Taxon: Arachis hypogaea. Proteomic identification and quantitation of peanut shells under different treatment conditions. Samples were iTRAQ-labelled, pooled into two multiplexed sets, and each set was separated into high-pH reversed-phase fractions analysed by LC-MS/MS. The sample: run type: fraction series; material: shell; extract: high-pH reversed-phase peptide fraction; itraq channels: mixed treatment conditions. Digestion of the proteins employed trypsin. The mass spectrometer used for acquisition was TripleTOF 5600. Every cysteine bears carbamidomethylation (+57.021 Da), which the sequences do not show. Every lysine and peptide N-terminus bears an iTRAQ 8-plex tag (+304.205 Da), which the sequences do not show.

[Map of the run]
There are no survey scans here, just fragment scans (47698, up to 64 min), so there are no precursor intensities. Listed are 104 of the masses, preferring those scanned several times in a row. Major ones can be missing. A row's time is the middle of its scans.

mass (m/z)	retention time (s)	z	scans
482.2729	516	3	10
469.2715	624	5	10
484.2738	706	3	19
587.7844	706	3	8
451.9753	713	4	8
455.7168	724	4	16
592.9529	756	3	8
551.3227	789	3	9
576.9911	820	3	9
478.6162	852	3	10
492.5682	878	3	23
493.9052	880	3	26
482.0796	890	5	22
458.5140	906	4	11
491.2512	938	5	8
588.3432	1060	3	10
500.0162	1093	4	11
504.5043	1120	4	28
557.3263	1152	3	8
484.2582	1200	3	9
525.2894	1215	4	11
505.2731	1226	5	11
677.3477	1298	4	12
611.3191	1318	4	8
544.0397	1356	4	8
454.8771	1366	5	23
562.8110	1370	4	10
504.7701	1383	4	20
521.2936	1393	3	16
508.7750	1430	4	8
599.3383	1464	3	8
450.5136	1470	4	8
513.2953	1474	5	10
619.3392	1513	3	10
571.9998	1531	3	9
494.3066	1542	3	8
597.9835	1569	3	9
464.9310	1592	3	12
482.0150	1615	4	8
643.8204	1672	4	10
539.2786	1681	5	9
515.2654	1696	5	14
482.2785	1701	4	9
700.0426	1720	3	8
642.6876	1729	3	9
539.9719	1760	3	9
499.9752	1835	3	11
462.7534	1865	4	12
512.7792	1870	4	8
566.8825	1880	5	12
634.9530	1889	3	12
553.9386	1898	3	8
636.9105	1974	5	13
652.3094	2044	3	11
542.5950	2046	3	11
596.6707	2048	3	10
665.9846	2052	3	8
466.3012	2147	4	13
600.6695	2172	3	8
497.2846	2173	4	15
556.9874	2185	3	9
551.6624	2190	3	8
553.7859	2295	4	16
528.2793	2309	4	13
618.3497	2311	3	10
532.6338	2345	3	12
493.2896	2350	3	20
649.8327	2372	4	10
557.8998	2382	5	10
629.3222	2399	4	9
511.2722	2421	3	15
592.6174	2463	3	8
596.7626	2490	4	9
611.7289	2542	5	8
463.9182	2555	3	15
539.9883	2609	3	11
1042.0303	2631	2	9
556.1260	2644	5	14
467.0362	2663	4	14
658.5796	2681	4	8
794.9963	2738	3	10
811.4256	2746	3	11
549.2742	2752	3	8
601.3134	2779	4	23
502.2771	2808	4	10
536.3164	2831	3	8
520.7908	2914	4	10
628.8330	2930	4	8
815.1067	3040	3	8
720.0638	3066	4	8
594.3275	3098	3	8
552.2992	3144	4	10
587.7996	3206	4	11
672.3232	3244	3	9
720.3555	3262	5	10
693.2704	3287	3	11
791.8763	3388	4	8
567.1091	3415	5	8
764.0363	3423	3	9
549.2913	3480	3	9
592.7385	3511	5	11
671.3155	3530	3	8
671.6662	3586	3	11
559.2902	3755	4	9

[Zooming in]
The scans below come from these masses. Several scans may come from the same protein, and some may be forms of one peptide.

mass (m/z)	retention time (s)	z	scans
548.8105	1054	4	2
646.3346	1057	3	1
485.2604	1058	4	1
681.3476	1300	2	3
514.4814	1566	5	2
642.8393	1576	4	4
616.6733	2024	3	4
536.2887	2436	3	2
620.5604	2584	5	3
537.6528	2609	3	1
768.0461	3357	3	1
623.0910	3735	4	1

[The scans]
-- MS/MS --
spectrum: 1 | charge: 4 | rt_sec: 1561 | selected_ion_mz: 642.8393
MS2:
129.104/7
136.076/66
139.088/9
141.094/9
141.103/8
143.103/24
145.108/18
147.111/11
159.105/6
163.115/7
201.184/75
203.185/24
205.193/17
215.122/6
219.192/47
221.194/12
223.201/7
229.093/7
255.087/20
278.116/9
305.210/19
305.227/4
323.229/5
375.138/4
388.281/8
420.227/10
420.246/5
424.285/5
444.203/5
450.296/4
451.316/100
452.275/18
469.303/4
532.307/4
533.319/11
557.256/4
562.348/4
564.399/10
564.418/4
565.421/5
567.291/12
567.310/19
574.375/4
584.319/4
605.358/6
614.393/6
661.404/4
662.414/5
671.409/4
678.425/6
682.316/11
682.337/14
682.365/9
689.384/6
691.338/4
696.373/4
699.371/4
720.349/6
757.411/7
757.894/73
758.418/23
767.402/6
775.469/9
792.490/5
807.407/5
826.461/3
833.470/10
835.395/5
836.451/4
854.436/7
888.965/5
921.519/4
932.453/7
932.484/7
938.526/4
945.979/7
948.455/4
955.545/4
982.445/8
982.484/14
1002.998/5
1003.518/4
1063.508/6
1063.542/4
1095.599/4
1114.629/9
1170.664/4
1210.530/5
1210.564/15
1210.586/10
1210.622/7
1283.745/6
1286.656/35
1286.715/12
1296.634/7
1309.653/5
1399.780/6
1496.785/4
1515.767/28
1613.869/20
Fragment matches:
451.32 y1 +K
564.40 y2 +L
678.43 y3 +N
792.49 y4 +N
955.55 y5 +Y
699.37 y9^2
452.28 b1 +F
567.31 b2 +D
682.34 b3 +D
1114.63 b4 +K
1286.66 b6 +GD
1399.78 b7 +L
757.89 b8^2 +D
1613.87 b9 +V
807.41 b9^2
888.97 b10^2 +Y
945.98 b11^2 +N
1003.00 b12^2 +N
661.40 y3-NH3
775.47 y4-NH3
938.53 y5-NH3
1496.79 b8-H2O
424.29 a1
605.36 int. DKG
136.08 immonium Y
305.21 intact tag
Candidate sequences:
* FDDKGDLDVYNNLK	high, 99%
Source protein: Secoisolariciresinol dehydrogenase (Ahy_A08g040601, A0A445BZQ3)

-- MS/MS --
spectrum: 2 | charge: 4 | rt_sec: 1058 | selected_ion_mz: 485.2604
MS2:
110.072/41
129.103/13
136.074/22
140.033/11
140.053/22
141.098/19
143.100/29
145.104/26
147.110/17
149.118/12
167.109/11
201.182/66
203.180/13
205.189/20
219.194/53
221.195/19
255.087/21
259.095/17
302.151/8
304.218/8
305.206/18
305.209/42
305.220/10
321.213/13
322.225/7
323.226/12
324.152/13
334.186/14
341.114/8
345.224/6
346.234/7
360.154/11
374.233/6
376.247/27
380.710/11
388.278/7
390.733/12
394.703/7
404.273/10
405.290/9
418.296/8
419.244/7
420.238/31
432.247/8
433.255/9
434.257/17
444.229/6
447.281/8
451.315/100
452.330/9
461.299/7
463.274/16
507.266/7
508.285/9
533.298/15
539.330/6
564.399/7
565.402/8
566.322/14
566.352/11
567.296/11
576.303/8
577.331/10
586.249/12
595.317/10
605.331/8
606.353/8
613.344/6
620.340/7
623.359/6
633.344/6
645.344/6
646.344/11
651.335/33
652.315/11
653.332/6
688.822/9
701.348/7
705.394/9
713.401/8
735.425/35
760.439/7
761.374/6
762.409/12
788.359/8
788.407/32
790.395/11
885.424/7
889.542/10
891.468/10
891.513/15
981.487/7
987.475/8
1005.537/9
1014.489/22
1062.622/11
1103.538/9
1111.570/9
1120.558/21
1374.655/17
Fragment matches:
451.32 y1 +K
564.40 y2 +L
376.25 b1 +A
463.27 b2 +S
651.34 b4 +MG
788.41 b5 +H
394.70 b5^2
1014.49 b7 +PE
1111.57 b8 +P
576.30 b3-H2O
633.34 b4-H2O
566.32 a3
646.34 parent^3
324.15 int. PEP
360.15 int. PFD
586.25 int. PEPFD
110.07 immonium H
305.21 intact tag
565.40 y2 isotope
Candidate sequences:
* ASMGHPEPFDLK isolated at M+1	high, 99%
Source protein: non-reducing end alpha-L-arabinofuranosidase (Ahy_A06g028806, A0A445CRN7)

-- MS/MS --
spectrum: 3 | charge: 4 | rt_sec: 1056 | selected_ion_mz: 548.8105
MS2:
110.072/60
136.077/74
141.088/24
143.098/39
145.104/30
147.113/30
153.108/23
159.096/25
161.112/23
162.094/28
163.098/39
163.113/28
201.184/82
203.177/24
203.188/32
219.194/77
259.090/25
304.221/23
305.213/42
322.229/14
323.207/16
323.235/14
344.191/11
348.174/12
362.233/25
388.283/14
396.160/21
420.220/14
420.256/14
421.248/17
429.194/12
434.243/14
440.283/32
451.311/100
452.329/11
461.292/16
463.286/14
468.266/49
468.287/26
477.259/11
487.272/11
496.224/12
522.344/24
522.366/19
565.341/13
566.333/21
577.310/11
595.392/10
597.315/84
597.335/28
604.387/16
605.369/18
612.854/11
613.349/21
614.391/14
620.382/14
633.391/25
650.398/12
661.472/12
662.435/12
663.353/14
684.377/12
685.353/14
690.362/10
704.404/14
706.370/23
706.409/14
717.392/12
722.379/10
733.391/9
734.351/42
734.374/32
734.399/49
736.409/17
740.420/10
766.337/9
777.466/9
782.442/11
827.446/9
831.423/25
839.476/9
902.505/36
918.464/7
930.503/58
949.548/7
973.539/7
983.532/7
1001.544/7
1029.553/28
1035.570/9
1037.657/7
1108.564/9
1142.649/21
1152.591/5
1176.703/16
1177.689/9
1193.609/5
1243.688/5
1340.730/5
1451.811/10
Fragment matches:
451.31 y1 +K
522.37 y2 +A
650.40 y3 +Q
949.55 y6 +VEA
468.27 b1 +Y
597.32 b2 +E
734.37 b3 +H
831.42 b4 +P
930.50 b5 +V
1029.55 b6 +V
1142.65 b7 +L
1243.69 b8 +T
736.41 b10^2 +VE
633.39 y3-NH3
704.40 y4-NH3
613.35 b8-H2O^2
827.45 b12-NH3^2
440.28 a1
706.37 a3
902.51 a5
110.07 immonium H
136.08 immonium Y
305.21 intact tag
Candidate sequences:
* YEHPVVLTVEAQAK	high, 99%
Source protein: YbaK/aminoacyl-tRNA synthetase-associated domain-containing protein (Ahy_A07g033654, A0A445C9R6)

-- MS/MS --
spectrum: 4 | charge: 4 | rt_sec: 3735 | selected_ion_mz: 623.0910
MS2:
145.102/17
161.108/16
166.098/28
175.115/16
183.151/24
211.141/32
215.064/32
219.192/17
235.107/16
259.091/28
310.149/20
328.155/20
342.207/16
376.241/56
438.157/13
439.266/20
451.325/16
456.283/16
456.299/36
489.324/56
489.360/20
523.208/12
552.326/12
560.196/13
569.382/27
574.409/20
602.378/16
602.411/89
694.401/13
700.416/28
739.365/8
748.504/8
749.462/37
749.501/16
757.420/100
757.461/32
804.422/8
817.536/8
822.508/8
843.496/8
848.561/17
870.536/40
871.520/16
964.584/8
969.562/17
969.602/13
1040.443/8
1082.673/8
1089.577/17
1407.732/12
Fragment matches:
175.12 y1 +R
456.30 y4 +PLA
569.38 y5 +L
700.42 y6 +M
757.42 y7 +G
870.54 y8 +L
969.60 y9 +V
1082.67 y10 +I
376.24 b1 +A
489.32 b2 +L
602.41 b3 +L
749.50 b4 +F
848.56 b5 +V
1407.73 b11
342.21 y3-NH3
439.27 y4-NH3
574.41 a3
183.15 int. LP-CO
211.14 int. LP
Candidate sequences:
* ALLFVDNSGADIVLGMLPLAR	high, 99%
Source protein: Pantothenate kinase 2 (Ahy_B10g105304, A0A444X7N7)

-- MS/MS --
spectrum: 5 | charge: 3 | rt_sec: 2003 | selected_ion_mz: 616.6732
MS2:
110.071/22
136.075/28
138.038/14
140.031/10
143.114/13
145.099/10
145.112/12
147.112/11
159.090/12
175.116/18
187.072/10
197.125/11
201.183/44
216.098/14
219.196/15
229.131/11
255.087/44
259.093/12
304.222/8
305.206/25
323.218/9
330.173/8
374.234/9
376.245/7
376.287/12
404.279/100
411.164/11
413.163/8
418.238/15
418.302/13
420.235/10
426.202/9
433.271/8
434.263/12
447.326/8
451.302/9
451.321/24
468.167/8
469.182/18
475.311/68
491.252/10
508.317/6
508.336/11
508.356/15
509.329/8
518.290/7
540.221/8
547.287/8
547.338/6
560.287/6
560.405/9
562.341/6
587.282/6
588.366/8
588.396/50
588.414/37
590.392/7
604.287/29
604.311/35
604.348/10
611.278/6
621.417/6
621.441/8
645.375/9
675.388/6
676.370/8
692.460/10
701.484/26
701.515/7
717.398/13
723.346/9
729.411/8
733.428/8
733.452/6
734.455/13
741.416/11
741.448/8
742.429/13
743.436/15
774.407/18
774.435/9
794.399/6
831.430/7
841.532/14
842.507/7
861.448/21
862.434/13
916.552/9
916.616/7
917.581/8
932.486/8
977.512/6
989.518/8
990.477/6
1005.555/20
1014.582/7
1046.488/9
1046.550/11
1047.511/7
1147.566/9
Fragment matches:
175.12 y1 +R
418.24 y4 +ATA
547.29 y5 +E
604.31 y6 +G
717.40 y7 +I
774.41 y8 +G
861.45 y9 +S
932.49 y10 +A
989.52 y11 +G
1046.55 y12 +G
1147.57 y13 +T
404.28 b1 +V
475.31 b2 +A
588.40 b3 +L
701.48 b4 +I
916.55 b7 +TGG
229.13 y2-NH3
330.17 y3-NH3
587.28 y6-NH3
841.53 b6-H2O
376.29 a1
447.33 a2
560.41 a3
216.10 int. TGG
305.21 intact tag
Candidate sequences:
* VALITGGASGIGEATAR	high, 99%
Source protein: Secoisolariciresinol dehydrogenase (Ahy_A08g040601, A0A445BZQ3)

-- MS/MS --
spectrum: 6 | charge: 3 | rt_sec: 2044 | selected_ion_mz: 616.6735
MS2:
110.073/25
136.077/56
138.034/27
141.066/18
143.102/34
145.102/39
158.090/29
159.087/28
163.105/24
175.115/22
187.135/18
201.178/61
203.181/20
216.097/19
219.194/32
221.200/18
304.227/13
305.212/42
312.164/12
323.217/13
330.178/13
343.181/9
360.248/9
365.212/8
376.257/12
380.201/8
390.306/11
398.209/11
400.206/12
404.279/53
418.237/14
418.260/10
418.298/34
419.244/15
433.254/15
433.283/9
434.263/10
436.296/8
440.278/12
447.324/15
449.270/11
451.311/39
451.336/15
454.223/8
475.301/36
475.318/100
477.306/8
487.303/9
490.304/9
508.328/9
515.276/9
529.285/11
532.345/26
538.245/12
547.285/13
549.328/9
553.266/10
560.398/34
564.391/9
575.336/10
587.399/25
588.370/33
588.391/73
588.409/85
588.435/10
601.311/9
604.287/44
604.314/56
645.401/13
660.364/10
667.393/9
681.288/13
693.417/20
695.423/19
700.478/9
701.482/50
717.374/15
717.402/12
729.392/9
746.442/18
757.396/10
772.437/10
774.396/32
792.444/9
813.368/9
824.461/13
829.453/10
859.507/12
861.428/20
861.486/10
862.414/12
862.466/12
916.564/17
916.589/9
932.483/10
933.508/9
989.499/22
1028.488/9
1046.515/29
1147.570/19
The same precursor as scan 5. Recurring here: that scan's y5, y6, y7, y8, y9, y10, y11 and y13.
Fragment matches:
175.12 y1 +R
418.24 y4 +ATA
547.29 y5 +E
604.31 y6 +G
717.40 y7 +I
774.40 y8 +G
861.43 y9 +S
932.48 y10 +A
989.50 y11 +G
1046.52 y12 +G
1147.57 y13 +T
404.28 b1 +V
475.32 b2 +A
588.41 b3 +L
701.48 b4 +I
916.56 b7 +TGG
158.09 y1-NH3
330.18 y3-NH3
529.29 y5-H2O
757.40 y8-NH3
1028.49 y12-H2O
447.32 a2
560.40 a3
216.10 int. TGG
305.21 intact tag
Candidate sequences:
* VALITGGASGIGEATAR	high, 99%
Source protein: Secoisolariciresinol dehydrogenase (Ahy_A08g040601, A0A445BZQ3)

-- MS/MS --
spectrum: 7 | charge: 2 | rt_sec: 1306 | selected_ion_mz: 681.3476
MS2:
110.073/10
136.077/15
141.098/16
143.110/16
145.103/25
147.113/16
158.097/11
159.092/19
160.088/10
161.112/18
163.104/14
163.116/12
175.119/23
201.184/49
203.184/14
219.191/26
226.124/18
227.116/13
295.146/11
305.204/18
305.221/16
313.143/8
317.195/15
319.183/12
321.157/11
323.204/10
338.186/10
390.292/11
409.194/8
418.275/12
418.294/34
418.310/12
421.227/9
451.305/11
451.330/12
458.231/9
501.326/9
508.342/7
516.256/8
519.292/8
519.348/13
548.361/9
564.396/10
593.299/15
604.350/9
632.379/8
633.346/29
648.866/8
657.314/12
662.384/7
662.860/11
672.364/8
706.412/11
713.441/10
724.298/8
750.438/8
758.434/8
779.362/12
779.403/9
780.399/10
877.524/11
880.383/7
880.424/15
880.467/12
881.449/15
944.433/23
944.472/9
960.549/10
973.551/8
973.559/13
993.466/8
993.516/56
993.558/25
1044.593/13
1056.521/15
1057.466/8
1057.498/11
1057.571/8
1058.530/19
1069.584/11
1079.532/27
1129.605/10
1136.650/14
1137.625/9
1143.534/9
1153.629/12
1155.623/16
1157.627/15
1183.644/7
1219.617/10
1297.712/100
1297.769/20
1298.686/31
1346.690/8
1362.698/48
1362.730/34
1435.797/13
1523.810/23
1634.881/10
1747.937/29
Fragment matches:
175.12 y1 +R
338.19 y2 +Y
657.31 y5 +TAM[+15.9949]
944.43 y7 +TW
418.29 b1 +L
519.35 b2 +T
877.52 b5 +WTA
158.10 y1-NH3
321.16 y2-NH3
421.23 y3-CH4SO
501.33 b2-H2O
960.55 b6-CH4SO
390.29 a1
672.36 parent-H2O^2
136.08 immonium Y
159.09 immonium W
Candidate sequences:
* LTWTAM[+15.9949]YR	fairly high, 90%
Source protein: Large ribosomal subunit protein eL24 (Ahy_A06g028332, A0A445CQX6)

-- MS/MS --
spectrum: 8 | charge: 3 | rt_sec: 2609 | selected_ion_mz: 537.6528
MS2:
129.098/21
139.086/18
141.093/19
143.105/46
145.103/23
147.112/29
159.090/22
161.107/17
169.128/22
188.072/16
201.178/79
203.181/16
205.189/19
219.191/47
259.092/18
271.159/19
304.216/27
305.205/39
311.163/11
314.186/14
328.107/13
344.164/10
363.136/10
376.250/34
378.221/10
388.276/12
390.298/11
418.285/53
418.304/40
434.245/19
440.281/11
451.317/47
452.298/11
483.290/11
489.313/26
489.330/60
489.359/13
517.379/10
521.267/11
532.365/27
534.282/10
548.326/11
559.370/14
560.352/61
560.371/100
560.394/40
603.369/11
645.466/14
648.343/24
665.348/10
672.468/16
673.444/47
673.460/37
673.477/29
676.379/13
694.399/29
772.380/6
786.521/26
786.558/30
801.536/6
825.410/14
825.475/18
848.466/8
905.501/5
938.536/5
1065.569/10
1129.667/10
Fragment matches:
451.32 y1 +K
694.40 y3 +EN
825.48 y4 +M
938.54 y5 +L
418.30 b1 +L
489.33 b2 +A
560.37 b3 +A
673.46 b4 +L
786.52 b5 +L
548.33 y2-NH3
676.38 y3-H2O
390.30 a1
532.37 a3
645.47 a4
Candidate sequences:
* LAALLMENK	high, 99%
Source protein: PCI domain-containing protein (Ahy_A10g048042, A0A445B439)

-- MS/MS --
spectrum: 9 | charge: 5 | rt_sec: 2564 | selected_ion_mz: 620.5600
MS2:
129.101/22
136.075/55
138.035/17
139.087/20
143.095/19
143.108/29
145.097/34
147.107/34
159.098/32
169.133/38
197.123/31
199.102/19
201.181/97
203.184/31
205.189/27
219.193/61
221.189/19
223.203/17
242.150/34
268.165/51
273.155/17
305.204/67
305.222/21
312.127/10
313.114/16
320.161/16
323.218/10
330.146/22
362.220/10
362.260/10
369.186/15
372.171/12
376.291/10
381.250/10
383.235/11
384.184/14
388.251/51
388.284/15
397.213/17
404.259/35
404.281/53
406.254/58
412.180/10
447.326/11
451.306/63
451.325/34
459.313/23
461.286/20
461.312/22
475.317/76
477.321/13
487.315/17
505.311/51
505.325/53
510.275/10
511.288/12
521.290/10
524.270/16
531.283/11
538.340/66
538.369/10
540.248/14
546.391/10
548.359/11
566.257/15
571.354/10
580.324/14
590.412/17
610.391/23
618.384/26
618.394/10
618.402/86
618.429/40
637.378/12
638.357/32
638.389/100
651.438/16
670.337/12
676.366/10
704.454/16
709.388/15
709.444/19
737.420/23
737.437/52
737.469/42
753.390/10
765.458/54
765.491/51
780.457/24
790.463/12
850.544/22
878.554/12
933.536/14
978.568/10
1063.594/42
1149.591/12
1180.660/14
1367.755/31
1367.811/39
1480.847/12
Fragment matches:
451.33 y1 +K
709.39 y3 +EE
571.35 y4^2 +K
381.25 y4^3
1367.81 y6 +PE
1480.85 y7 +L
790.46 y8^2 +V
404.28 b1 +V
475.32 b2 +A
638.39 b3 +Y
737.44 b4 +V
850.54 b5 +L
978.57 b6 +Q
376.29 a1
447.33 a2
610.39 a3
709.44 a4
242.15 int. AGI
330.15 int. QGSG
136.08 immonium Y
Candidate sequences:
* VAYVLQGSGVAGIVLPEKEEK	high, 98%
Source protein: Cupin type-1 domain-containing protein (Ahy_B08g094160, A0A444Y8A4)

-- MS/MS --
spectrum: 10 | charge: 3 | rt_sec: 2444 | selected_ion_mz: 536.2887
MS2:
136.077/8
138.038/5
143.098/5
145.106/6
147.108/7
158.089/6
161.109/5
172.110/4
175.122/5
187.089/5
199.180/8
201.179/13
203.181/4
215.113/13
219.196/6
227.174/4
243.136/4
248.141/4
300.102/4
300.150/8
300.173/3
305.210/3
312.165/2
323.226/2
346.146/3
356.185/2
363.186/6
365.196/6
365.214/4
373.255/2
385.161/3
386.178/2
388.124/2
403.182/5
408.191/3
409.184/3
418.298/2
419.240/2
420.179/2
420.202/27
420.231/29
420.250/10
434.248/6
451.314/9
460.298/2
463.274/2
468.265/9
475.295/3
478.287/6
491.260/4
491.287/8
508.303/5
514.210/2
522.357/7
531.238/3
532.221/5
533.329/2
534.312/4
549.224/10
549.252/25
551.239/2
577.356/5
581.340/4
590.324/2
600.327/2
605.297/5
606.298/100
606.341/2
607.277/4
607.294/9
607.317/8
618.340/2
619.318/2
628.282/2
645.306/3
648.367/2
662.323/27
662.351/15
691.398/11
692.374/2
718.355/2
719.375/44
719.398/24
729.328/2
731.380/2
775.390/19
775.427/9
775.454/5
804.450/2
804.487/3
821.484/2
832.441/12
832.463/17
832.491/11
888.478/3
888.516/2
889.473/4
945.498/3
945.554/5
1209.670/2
Fragment matches:
175.12 y1 +R
363.19 y3 +MG
420.20 y4 +G
549.25 y5 +E
662.32 y6 +L
775.43 y7 +I
888.52 y8 +I
420.23 b1 +D
491.29 b2 +A
606.30 b3 +D
719.40 b4 +L
832.46 b5 +I
945.55 b6 +I
158.09 y1-NH3
215.11 y2-NH3
346.15 y3-NH3
403.18 y4-NH3
531.24 y5-H2O
532.22 y5-NH3
645.31 y6-NH3
463.27 a2
691.40 a4
804.49 a5
199.18 int. LI-CO
227.17 int. LI
243.14 int. LE
607.29 b3 isotope
Candidate sequences:
* DADLIILEGMGR	high, 99%
Source protein: Pantothenate kinase 2 (Ahy_B10g105304, A0A444X7N7)

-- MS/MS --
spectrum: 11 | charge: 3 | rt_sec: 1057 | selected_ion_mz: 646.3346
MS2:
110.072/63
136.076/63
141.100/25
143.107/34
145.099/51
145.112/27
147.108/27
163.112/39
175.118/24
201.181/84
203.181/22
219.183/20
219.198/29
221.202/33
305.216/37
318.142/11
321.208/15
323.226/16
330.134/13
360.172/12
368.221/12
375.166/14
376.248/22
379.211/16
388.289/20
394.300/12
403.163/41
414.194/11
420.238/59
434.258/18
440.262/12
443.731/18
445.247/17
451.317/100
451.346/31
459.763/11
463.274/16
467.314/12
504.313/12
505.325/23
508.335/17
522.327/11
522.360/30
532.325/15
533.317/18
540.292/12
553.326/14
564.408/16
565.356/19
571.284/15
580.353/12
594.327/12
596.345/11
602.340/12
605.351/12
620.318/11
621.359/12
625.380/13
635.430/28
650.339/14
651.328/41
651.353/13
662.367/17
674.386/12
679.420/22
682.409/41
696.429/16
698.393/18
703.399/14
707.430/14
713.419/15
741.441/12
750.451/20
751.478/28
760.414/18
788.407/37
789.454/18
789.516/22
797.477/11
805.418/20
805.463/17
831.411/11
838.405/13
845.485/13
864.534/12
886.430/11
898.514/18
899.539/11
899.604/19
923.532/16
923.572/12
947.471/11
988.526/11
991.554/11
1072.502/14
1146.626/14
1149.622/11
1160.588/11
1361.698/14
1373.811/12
Fragment matches:
451.32 y1 +K
564.41 y2 +L
679.42 y3 +D
923.53 y5 +PF
1149.62 y7 +PE
376.25 b1 +A
463.27 b2 +S
594.33 b3 +M
651.35 b4 +G
788.41 b5 +H
760.41 a5
110.07 immonium H
305.22 intact tag
Candidate sequences:
* ASMGHPEPFDLK	high, 99%
Source protein: non-reducing end alpha-L-arabinofuranosidase (Ahy_A06g028806, A0A445CRN7)

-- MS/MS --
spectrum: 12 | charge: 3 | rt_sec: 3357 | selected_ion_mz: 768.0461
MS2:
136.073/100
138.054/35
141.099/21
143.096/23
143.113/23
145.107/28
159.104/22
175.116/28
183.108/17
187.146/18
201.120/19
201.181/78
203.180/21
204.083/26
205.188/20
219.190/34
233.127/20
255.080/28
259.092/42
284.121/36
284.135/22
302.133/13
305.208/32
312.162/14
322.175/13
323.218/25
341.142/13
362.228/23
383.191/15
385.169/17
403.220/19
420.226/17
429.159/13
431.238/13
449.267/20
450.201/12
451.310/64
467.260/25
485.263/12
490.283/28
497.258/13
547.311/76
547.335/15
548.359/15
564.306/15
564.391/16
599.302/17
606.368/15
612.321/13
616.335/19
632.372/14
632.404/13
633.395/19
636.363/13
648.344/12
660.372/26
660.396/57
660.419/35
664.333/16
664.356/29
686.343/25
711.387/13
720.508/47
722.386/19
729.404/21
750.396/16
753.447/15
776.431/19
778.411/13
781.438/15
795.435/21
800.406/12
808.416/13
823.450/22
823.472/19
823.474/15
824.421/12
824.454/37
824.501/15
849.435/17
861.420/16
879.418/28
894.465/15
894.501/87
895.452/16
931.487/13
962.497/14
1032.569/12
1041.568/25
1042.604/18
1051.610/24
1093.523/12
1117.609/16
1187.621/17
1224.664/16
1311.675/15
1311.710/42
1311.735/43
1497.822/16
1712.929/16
Fragment matches:
175.12 y1 +R
403.22 y3 +ID
616.34 y6 +AAA
729.40 y7 +I
931.49 y9 +SD
1032.57 y10 +T
564.31 b2 +VC
750.40 b3 +W
849.44 b4 +V
599.30 y6-NH3
711.39 y7-H2O
861.42 y16-NH3^2
722.39 a3
305.21 intact tag
Candidate sequences:
* VCWVGGCFTSDIAAAIDR	fairly high, 90%
Source protein: Subtilisin-like protease SBT1.7 (Ahy_A07g033108, A0A445C891)

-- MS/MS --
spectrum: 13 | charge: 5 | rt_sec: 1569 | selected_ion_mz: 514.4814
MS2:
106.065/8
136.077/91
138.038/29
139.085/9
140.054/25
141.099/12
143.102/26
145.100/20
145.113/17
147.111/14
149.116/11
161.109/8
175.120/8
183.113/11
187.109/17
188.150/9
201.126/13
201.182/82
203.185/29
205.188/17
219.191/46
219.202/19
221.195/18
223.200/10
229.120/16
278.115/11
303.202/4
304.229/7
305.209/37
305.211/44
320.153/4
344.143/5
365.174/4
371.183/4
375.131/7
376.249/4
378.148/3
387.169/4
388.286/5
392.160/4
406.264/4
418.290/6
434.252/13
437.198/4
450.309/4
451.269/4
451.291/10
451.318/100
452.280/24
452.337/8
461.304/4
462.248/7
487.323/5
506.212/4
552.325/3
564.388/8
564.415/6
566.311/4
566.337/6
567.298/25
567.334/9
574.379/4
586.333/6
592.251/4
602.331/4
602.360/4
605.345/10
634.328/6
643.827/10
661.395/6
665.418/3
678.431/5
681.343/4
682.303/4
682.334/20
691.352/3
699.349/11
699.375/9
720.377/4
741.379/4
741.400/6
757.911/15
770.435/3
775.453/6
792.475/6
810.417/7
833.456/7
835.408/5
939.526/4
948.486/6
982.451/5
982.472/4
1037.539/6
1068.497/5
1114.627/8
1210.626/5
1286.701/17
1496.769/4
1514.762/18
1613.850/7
Same neutral mass as scan 1, in a different charge state and at about the same time. The peaks in common include scan 1's b3, b4, b8^2, b9, y1, y3, y4 and y9^2.
Fragment matches:
451.32 y1 +K
564.42 y2 +L
678.43 y3 +N
792.48 y4 +N
699.38 y9^2
452.28 b1 +F
567.30 b2 +D
682.33 b3 +D
1114.63 b4 +K
586.33 b5^2 +G
1286.70 b6 +D
643.83 b6^2
1514.76 b8 +LD
757.91 b8^2
1613.85 b9 +V
661.40 y3-NH3
775.45 y4-NH3
691.35 b7-H2O^2
1496.77 b8-H2O
344.14 int. DLD
392.16 int. YNN
605.35 int. DKG
720.38 int. DDKG
136.08 immonium Y
305.21 intact tag
Candidate sequences:
* FDDKGDLDVYNNLK	high, 99%
Source protein: Secoisolariciresinol dehydrogenase (Ahy_A08g040601, A0A445BZQ3)

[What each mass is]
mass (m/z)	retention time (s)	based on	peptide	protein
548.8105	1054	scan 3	YEHPVVLTVEAQAK	YbaK/aminoacyl-tRNA synthetase-associated domain-containing protein (A0A445C9R6)
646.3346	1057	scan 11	ASMGHPEPFDLK	non-reducing end alpha-L-arabinofuranosidase (A0A445CRN7)
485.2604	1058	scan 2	ASMGHPEPFDLK isolated at M+1	non-reducing end alpha-L-arabinofuranosidase (A0A445CRN7)
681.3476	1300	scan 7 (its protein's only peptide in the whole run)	LTWTAM[+15.9949]YR	Large ribosomal subunit protein eL24 (A0A445CQX6) (rests on one peptide)
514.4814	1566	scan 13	FDDKGDLDVYNNLK	Secoisolariciresinol dehydrogenase (A0A445BZQ3)
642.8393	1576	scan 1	FDDKGDLDVYNNLK	Secoisolariciresinol dehydrogenase (A0A445BZQ3)
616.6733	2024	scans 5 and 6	VALITGGASGIGEATAR	Secoisolariciresinol dehydrogenase (A0A445BZQ3)
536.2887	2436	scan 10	DADLIILEGMGR	Pantothenate kinase 2 (A0A444X7N7)
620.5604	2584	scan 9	VAYVLQGSGVAGIVLPEKEEK	Cupin type-1 domain-containing protein (A0A444Y8A4)
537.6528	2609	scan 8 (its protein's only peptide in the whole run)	LAALLMENK	PCI domain-containing protein (A0A445B439) (rests on one peptide)
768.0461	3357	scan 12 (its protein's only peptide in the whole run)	VCWVGGCFTSDIAAAIDR	Subtilisin-like protease SBT1.7 (A0A445C891) (rests on one peptide)
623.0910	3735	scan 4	ALLFVDNSGADIVLGMLPLAR	Pantothenate kinase 2 (A0A444X7N7)

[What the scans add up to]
- Scans 1, 5, 6 and 13: 2 peptides of Secoisolariciresinol dehydrogenase (Ahy_A08g040601, A0A445BZQ3). These scans cover residues 18-34 and 209-222 of its 271 residues.
- Scans 4 and 10: 2 peptides of Pantothenate kinase 2 (Ahy_B10g105304, A0A444X7N7). These scans cover residues 768-788 and 886-897 of its 942 residues.